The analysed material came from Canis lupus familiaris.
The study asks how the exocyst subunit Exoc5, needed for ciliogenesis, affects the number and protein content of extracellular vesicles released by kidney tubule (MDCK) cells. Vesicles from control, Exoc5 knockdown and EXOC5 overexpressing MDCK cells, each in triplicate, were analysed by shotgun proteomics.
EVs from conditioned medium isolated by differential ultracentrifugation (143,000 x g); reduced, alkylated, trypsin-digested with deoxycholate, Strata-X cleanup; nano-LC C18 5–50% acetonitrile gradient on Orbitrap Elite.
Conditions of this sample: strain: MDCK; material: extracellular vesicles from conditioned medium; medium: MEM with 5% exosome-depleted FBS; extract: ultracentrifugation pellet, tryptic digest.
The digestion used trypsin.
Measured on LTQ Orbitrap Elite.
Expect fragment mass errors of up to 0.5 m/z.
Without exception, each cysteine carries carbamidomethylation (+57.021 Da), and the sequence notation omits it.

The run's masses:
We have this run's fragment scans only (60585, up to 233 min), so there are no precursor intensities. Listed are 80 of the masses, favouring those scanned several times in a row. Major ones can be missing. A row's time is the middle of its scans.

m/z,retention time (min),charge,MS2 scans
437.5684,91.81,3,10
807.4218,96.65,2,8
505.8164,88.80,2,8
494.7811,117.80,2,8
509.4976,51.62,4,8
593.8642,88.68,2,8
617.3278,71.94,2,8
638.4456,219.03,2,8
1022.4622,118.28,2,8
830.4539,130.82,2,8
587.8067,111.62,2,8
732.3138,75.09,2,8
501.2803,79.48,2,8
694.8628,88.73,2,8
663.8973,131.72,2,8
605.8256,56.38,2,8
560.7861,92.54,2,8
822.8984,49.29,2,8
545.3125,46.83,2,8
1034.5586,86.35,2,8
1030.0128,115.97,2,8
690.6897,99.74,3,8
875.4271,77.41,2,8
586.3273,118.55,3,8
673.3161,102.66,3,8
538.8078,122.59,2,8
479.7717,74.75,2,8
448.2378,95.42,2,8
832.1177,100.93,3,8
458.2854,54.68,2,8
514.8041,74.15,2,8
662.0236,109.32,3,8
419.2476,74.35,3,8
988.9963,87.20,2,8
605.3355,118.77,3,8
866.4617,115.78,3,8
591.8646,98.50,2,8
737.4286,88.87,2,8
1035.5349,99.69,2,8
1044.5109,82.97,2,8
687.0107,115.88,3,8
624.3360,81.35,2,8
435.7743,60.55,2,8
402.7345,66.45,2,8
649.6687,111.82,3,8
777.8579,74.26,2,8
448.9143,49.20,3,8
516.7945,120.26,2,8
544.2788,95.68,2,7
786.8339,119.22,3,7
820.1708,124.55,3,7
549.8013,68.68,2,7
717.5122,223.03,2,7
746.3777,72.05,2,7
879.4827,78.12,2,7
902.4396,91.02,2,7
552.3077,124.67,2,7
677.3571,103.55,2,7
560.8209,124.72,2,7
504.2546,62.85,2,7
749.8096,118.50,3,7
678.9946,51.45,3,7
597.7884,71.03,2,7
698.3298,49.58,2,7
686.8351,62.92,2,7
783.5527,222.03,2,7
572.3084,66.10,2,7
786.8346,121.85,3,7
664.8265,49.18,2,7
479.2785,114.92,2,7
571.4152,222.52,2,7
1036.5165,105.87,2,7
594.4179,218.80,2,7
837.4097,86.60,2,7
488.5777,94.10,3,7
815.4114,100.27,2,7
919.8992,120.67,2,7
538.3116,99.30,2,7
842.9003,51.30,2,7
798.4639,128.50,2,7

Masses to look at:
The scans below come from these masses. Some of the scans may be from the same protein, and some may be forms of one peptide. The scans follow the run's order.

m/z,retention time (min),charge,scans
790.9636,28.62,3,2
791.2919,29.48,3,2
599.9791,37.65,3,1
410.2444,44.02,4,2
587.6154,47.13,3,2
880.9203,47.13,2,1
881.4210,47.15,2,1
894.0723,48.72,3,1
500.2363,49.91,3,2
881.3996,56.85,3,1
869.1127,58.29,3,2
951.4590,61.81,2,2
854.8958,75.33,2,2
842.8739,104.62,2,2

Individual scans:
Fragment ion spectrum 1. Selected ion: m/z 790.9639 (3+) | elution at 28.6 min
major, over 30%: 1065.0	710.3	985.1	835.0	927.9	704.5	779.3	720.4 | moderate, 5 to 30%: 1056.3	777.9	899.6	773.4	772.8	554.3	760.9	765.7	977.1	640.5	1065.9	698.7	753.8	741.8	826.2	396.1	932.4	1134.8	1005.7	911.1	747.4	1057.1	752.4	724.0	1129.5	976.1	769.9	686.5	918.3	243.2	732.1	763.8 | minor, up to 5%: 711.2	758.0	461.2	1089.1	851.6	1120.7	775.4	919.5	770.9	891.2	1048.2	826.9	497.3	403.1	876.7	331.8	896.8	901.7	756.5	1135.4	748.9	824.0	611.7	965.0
Peptide call: LECNGENDCGDNSDERNCGR
Match confidence: firm, 99%
Source protein: Complement component C6 (C6, A0A8I3MKJ7)
Fragment ions: 554.3 = y9 2+ | 611.7 = y10 2+ | 640.5 = y11 2+ | 720.4 = y12 2+ | 777.9 = y13 2+ | 835.0 = y14 2+ | 899.6 = y15 2+ | 927.9 = y16 2+ | 985.1 = y17 2+ | 1065.0 = y18 2+ | 710.3 = y18 3+ | 1129.5 = y19 2+ | 243.2 = b2 | 403.1 = b3 | 932.4 = b8 | 773.4 = y6-H2O | 1056.3 = y18-H2O 2+ or y18-NH3 2+

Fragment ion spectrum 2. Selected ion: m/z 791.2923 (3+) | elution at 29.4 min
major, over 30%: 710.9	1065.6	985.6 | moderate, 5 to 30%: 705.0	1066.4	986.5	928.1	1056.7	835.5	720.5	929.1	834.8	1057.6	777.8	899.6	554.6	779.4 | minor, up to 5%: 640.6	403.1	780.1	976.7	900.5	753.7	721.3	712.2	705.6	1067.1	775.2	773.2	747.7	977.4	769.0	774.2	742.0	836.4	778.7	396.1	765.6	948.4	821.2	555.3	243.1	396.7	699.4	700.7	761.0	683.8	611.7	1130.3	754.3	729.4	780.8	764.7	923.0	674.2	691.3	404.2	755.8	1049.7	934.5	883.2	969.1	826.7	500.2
Relative to scan 1, this peptide measures about 0.99 Da heavier. Shared peaks include scan 1's b3, y12 2+, y13 2+, y14 2+, y15 2+, y16 2+ and y17 2+.
Peptide call: LECN[Deamidated]GENDCGDNSDERNCGR
Match confidence: fair, 75%
Runners-up: LECNGEN[Deamidated]DCGDNSDERNCGR (speculative, 10%)
Localization is not certain.
Source protein: Complement component C6 (C6, A0A8I3MKJ7)
Fragment ions for the first candidate: 396.1 = y6 2+ | 720.5 = y12 2+ | 777.8 = y13 2+ | 834.8 = y14 2+ | 899.6 = y15 2+ | 928.1 = y16 2+ | 985.6 = y17 2+ | 1065.6 = y18 2+ | 710.9 = y18 3+ | 403.1 = b3 | 705.0 = y18-H2O 3+ or y18-NH3 3+ | 1056.7 = y18-H2O 2+ or y18-NH3 2+ | 404.2 = b3 13C

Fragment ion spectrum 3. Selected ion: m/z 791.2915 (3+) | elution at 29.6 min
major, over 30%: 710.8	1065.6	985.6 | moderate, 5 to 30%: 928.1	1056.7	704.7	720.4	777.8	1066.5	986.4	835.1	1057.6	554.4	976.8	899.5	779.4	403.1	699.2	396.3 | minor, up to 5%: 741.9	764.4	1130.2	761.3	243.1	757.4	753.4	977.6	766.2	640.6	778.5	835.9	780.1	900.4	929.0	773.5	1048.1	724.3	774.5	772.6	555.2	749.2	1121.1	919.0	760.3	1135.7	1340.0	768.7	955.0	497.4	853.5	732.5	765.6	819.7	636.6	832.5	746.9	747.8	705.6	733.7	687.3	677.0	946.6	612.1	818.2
Against scan 1, the neutral mass is about 0.98 Da heavier. The peaks in common include scan 1's y11 2+, y12 2+, y13 2+, y14 2+, y15 2+, y16 2+, y17 2+ and y18 3+.
Peptide call: LECN[Deamidated]GENDCGDNSDERNCGR
Match confidence: good, 90%
Source protein: Complement component C6 (C6, A0A8I3MKJ7)
Fragment ions: 396.3 = y6 2+ | 497.4 = y8 2+ | 554.4 = y9 2+ | 640.6 = y11 2+ | 720.4 = y12 2+ | 777.8 = y13 2+ | 835.1 = y14 2+ | 899.5 = y15 2+ | 928.1 = y16 2+ | 985.6 = y17 2+ | 1065.6 = y18 2+ | 710.8 = y18 3+ | 1130.2 = y19 2+ | 243.1 = b2 | 403.1 = b3 | 704.7 = y18-H2O 3+ | 1056.7 = y18-H2O 2+ or y18-NH3 2+

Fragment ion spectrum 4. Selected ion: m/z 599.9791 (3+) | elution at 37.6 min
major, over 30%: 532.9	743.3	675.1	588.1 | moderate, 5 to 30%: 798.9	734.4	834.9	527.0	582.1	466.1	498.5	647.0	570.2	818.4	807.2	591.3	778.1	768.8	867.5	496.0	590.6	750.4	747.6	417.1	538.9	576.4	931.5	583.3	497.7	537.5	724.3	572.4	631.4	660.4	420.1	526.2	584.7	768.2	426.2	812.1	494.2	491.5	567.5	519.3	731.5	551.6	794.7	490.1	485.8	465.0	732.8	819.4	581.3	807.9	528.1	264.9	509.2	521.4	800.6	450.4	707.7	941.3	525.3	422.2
Peptide call: ALQHSGSSVLSADKNQR
Match confidence: firm, 99%
Source protein: Angiotensin-converting enzyme (ACE2, A0A8C0SH78)
Fragment ions: 417.1 = y3 | 660.4 = y5 | 731.5 = y6 | 818.4 = y7 | 931.5 = y8 | 631.4 = y12 2+ | 675.1 = y13 2+ | 743.3 = y14 2+ | 867.5 = b9 | 519.3 = b5-H2O | 525.3 = b11-H2O 2+ | 422.2 = a4 | 509.2 = a5 | 819.4 = y7 13C

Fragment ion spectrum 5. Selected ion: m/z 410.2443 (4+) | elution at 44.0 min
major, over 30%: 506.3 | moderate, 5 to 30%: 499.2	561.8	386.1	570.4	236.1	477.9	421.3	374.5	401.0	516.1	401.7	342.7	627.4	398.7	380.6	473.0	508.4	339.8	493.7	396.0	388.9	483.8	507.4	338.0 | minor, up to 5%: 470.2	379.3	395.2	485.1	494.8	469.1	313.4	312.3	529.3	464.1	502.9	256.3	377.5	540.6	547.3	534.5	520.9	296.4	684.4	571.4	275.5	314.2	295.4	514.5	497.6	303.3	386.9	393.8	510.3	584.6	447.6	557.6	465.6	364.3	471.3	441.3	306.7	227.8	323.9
Peptide call: no confident match

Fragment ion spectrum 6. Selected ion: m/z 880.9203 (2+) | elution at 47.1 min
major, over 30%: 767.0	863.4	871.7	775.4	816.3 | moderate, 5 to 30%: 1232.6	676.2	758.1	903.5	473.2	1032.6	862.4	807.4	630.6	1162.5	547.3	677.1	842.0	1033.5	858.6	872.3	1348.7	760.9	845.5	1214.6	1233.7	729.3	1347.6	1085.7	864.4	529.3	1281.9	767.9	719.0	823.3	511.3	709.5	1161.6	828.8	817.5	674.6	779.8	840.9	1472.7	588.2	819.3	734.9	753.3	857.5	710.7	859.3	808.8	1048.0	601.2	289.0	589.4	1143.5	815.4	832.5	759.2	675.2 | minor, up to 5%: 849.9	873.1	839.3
Peptide call: LDGKDAEEKVEEENR
Match confidence: firm, 99%
Source protein: B-cell receptor-associated protein (BCAP31, A0A8C0T297)
Fragment ions: 289.0 = y2 | 547.3 = y4 | 676.2 = y5 | 775.4 = y6 | 903.5 = y7 | 1032.6 = y8 | 1161.6 = y9 | 1232.6 = y10 | 1347.6 = y11 | 674.6 = y11 2+ | 767.0 = y13 2+ | 529.3 = b5 | 1085.7 = b10 | 1214.6 = b11 | 1472.7 = b13 | 1143.5 = y9-H2O | 758.1 = y13-H2O 2+ | 815.4 = y14-H2O 2+ | 511.3 = b5-H2O | 871.7 = parent-H2O 2+ | 677.1 = y5 13C | 1033.5 = y8 13C | 1233.7 = y10 13C

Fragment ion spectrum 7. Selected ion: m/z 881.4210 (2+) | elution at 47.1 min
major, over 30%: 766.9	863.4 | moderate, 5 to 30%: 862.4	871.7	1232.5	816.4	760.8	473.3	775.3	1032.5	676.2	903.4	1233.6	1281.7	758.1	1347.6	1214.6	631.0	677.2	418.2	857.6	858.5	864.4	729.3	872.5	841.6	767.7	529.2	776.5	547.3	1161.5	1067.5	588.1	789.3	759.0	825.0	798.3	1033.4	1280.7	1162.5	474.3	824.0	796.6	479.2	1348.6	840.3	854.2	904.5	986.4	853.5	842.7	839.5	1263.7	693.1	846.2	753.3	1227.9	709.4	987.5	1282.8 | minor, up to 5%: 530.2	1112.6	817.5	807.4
Peptide call: LDGKDAEEKVEEENR via the M+1 peak
Match confidence: firm, 99%
Source protein: B-cell receptor-associated protein (BCAP31, A0A8C0T297)
Fragment ions: 418.2 = y3 | 547.3 = y4 | 676.2 = y5 | 775.3 = y6 | 903.4 = y7 | 1032.5 = y8 | 1161.5 = y9 | 1232.5 = y10 | 1347.6 = y11 | 766.9 = y13 2+ | 529.2 = b5 | 729.3 = b7 | 986.4 = b9 | 1214.6 = b11 | 840.3 = b8-H2O | 1067.5 = b10-H2O | 904.5 = y7 13C | 1033.4 = y8 13C | 1162.5 = y9 13C | 1233.6 = y10 13C | 1348.6 = y11 13C

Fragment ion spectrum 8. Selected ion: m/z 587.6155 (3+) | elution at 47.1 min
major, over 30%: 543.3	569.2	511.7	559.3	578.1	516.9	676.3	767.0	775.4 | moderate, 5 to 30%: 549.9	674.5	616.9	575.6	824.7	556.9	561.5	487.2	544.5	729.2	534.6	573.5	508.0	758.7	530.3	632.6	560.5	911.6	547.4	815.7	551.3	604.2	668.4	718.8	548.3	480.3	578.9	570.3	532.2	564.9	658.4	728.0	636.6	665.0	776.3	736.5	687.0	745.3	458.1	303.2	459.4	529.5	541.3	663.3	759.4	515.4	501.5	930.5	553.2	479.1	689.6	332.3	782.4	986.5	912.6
Same neutral mass as scan 6, in a different charge state and at about the same time. The peaks in common include that scan's y4, y5, y6, y11 2+ and y13 2+.
Peptide call: LDGKDAEEKVEEENR
Match confidence: firm, 99%
Source protein: B-cell receptor-associated protein (BCAP31, A0A8C0T297)
Fragment ions: 547.4 = y4 | 676.3 = y5 | 775.4 = y6 | 516.9 = y8 2+ | 616.9 = y10 2+ | 674.5 = y11 2+ | 767.0 = y13 2+ | 511.7 = y13 3+ | 824.7 = y14 2+ | 729.2 = b7 | 986.5 = b9 | 543.3 = b10 2+ | 663.3 = b12-H2O 2+ | 776.3 = y6 13C

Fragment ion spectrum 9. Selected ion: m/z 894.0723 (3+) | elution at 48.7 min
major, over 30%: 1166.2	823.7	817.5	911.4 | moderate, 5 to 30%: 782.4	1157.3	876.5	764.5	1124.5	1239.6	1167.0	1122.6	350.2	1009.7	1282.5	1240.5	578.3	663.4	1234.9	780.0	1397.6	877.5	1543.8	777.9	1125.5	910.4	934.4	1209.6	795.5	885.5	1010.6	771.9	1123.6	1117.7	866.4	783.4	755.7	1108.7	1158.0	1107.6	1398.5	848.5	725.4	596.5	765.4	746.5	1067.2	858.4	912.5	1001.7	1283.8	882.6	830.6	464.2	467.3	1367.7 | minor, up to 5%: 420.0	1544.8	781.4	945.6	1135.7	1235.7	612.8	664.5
Peptide call: LVHPTDKYSNKDCPDNAEEYER
Match confidence: firm, 99%
Source protein: a variant or close relative of Cytoplasmic FMR1 interacting protein 2 (CYFIP2, A0A8I3MKB3)
Fragment ions: 467.3 = y3 | 725.4 = y5 | 910.4 = y7 | 1122.6 = y9 | 1282.5 = y10 | 1397.6 = y11 | 945.6 = y15 2+ | 1009.7 = y16 2+ | 1067.2 = y17 2+ | 1117.7 = y18 2+ | 1166.2 = y19 2+ | 777.9 = y19 3+ | 1234.9 = y20 2+ | 823.7 = y20 3+ | 350.2 = b3 | 663.4 = b6 | 1283.8 = b11 | 780.0 = b13 2+ | 1107.6 = b19 2+ | 1108.7 = y18-H2O 2+ | 817.5 = y20-H2O 3+ | 578.3 = y4-H2O or b10 2+ | 664.5 = b6 13C | 1123.6 = y9 13C | 1398.5 = y11 13C

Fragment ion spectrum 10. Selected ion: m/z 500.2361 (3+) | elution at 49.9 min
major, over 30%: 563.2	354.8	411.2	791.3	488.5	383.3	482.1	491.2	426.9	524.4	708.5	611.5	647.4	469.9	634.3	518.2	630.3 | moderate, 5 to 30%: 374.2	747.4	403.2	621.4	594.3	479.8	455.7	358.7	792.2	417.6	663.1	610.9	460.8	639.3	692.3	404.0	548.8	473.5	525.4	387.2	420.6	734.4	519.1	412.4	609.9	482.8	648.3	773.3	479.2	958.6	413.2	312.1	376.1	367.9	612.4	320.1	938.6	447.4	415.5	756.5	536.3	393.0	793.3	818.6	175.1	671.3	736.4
Peptide call: unidentified

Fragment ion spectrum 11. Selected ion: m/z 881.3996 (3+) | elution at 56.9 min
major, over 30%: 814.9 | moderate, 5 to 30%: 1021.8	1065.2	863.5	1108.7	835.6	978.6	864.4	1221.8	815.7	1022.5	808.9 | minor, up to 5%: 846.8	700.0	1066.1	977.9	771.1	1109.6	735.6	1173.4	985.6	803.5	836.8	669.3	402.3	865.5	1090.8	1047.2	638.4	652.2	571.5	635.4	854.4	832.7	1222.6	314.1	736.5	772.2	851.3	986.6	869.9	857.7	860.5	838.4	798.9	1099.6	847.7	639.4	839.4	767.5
Peptide call: EAPESSSGEVEAAEQRPGPVEDSER
Match confidence: firm, 99%
Source protein: Protein phosphatase 1 regulatory subunit 18 (PPP1R18, A0A8P0S6F7)
Fragment ions: 985.6 = y9 | 700.0 = y12 2+ | 735.6 = y13 2+ | 771.1 = y14 2+ | 835.6 = y15 2+ | 977.9 = y18 2+ | 1021.8 = y19 2+ | 1065.2 = y20 2+ | 1108.7 = y21 2+ | 1221.8 = y23 2+ | 814.9 = y23 3+ | 986.6 = y9 13C

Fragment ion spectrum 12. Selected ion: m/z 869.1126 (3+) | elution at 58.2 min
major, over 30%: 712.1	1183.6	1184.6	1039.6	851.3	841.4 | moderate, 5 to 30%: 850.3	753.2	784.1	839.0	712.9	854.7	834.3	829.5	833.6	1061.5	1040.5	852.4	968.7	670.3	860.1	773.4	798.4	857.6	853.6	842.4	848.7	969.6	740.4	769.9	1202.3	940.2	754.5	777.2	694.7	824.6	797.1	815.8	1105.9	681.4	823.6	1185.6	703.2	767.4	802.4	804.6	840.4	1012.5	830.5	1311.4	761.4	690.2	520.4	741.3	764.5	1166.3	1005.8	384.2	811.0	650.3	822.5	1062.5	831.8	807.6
Peptide call: GGGGVRGEGAAAAGDGLGRPLGPTPSQSR
Match confidence: good, 90%
Source protein: Solute carrier family 12 member 2 (SLC12A2, A0A8I3NAD4)
Fragment ions: 829.5 = y8 | 1039.6 = y10 | 520.4 = y10 2+ | 712.1 = y14 2+ | 769.9 = y15 2+ | 833.6 = y17 2+ | 940.2 = y20 2+ | 968.7 = y21 2+ | 1061.5 = y23 2+ | 850.3 = y28 3+ | 670.3 = b8 | 798.4 = b10 | 1183.6 = b15 | 784.1 = b19 2+ | 824.6 = y17-H2O 2+ | 860.1 = y18-H2O 2+ | 841.4 = a11 | 830.5 = y8 13C | 1040.5 = y10 13C | 1184.6 = b15 13C

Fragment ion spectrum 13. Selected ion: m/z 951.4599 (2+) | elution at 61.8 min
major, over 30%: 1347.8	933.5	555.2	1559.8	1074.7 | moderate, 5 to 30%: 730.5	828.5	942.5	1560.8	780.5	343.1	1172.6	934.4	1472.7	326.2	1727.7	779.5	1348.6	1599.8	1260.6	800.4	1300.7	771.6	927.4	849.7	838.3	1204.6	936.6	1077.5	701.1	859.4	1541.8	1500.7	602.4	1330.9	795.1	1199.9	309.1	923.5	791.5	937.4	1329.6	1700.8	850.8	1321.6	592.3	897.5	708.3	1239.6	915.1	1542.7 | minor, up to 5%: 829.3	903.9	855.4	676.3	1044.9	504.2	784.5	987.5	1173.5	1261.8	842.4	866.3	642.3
Peptide call: WRPDSGESQEQSLVQR
Match confidence: firm, 99%
Source protein: Protein phosphatase 1 regulatory subunit 18 (PPP1R18, A0A8P0S6F7)
Fragment ions: 602.4 = y5 | 730.5 = y6 | 859.4 = y7 | 987.5 = y8 | 1074.7 = y9 | 1260.6 = y11 | 1347.8 = y12 | 1559.8 = y14 | 780.5 = y14 2+ | 343.1 = b2 | 555.2 = b4 | 642.3 = b5 | 828.5 = b7 | 1172.6 = b10 | 1300.7 = b11 | 1500.7 = b13 | 1599.8 = b14 | 1727.7 = b15 | 842.4 = y7-NH3 | 1329.6 = y12-H2O | 1541.8 = y14-H2O | 771.6 = y14-H2O 2+ | 849.7 = y15-H2O 2+ | 326.2 = b2-NH3 | 897.5 = b8-H2O | 800.4 = a7 | 1472.7 = a13 | 942.5 = parent-H2O 2+ | 829.3 = b7 13C | 1173.5 = b10 13C | 1348.6 = y12 13C | 1542.7 = y14-H2O 13C | 1560.8 = y14 13C

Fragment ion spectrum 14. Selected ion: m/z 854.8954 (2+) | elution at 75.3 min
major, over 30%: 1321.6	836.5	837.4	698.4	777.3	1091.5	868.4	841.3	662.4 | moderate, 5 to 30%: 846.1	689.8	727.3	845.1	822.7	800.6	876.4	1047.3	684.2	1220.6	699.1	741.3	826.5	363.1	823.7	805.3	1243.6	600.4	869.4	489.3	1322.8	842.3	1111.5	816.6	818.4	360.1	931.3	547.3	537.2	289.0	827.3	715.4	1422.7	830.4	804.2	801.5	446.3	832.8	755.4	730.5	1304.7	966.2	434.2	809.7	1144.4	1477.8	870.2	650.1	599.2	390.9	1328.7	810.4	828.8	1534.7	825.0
Peptide call: CAGVTENTVDDLATSR
Match confidence: firm, 99%
Source protein: Kunitz-type protease inhibitor 2 (LOC119878551, A0A8C0SQ70)
Fragment ions: 363.1 = y3 | 434.2 = y4 | 547.3 = y5 | 662.4 = y6 | 777.3 = y7 | 876.4 = y8 | 1091.5 = y10 | 1220.6 = y11 | 1321.6 = y12 | 1477.8 = y14 | 289.0 = b3 | 1047.3 = b10 | 1534.7 = b15 | 1144.4 = b11-H2O | 360.1 = a4 | 805.3 = a8 | 489.3 = b5 or y9 2+ | 846.1 = parent-H2O 2+ | 1322.8 = y12 13C

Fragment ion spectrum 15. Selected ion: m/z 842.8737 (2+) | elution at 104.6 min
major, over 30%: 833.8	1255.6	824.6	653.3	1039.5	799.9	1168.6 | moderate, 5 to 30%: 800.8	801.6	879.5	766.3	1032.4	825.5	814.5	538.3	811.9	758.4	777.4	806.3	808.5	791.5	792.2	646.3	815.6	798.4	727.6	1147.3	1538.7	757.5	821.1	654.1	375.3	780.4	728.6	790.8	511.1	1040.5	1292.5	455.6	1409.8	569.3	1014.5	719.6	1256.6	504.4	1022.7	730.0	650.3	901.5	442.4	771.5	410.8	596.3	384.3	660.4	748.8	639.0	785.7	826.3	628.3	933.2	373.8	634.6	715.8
Peptide call: GGDEASECIIDYVEK
Match confidence: firm, 99%
Source protein: 10-formyltetrahydrofolate dehydrogenase (A0A8C0MTK8)
Fragment ions: 375.3 = y3 | 538.3 = y4 | 653.3 = y5 | 766.3 = y6 | 879.5 = y7 | 1039.5 = y8 | 1168.6 = y9 | 1255.6 = y10 | 814.5 = y14 2+ | 646.3 = b7 | 806.3 = b8 | 1032.4 = b10 | 1147.3 = b11 | 1538.7 = b14 | 1014.5 = b10-H2O | 1292.5 = b12-H2O | 628.3 = y10 2+ or b7-H2O | 833.8 = parent-H2O 2+ | 1040.5 = y8 13C | 1256.6 = y10 13C

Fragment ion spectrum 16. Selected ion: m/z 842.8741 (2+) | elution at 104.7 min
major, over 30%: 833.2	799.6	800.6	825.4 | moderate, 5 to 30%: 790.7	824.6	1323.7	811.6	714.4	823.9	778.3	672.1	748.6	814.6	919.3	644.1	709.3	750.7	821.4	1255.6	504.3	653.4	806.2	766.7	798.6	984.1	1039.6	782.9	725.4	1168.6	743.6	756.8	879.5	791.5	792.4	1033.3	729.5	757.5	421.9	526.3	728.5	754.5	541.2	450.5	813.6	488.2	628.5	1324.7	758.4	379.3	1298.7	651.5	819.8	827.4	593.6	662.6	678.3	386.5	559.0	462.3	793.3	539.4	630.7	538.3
The same precursor as scan 15 and at about the same time. Shared peaks include scan 15's b8, y4, y5, y7, y8, y9, y10 and y14 2+.
Peptide call: GGDEASECIIDYVEK
Match confidence: good, 90%
Source protein: 10-formyltetrahydrofolate dehydrogenase (A0A8C0MTK8)
Fragment ions: 538.3 = y4 | 653.4 = y5 | 879.5 = y7 | 1039.6 = y8 | 1168.6 = y9 | 1255.6 = y10 | 628.5 = y10 2+ | 728.5 = y12 2+ | 814.6 = y14 2+ | 806.2 = b8 | 919.3 = b9 | 778.3 = a8

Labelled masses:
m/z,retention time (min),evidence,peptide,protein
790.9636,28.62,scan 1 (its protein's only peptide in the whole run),LECNGENDCGDNSDERNCGR,Complement component C6 (A0A8I3MKJ7) (rests on one peptide)
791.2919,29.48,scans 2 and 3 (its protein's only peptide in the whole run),LECN[Deamidated]GENDCGDNSDERNCGR,Complement component C6 (A0A8I3MKJ7) (rests on one peptide)
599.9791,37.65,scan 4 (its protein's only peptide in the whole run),ALQHSGSSVLSADKNQR,ACE2 (rests on one peptide)
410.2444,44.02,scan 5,not assigned,-
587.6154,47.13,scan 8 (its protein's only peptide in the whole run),LDGKDAEEKVEEENR,BCAP31 (rests on one peptide)
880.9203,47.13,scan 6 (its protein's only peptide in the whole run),LDGKDAEEKVEEENR,BCAP31 (rests on one peptide)
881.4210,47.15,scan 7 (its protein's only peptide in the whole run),LDGKDAEEKVEEENR via the M+1 peak,BCAP31 (rests on one peptide)
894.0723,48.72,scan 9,LVHPTDKYSNKDCPDNAEEYER,a variant or close relative of CYFIP2
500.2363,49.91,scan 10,not assigned,-
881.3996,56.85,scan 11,EAPESSSGEVEAAEQRPGPVEDSER,PPP1R18
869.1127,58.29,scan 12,GGGGVRGEGAAAAGDGLGRPLGPTPSQSR,SLC12A2
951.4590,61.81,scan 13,WRPDSGESQEQSLVQR,PPP1R18
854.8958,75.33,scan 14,CAGVTENTVDDLATSR,Kunitz-type protease inhibitor 2 (A0A8C0SQ70)
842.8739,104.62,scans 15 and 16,GGDEASECIIDYVEK,10-formyltetrahydrofolate dehydrogenase (A0A8C0MTK8)

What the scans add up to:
- Scans 11 and 13: 2 peptides of Protein phosphatase 1 regulatory subunit 18 (PPP1R18, A0A8P0S6F7). These scans cover residues 504-519 and 565-589 of its 881 residues.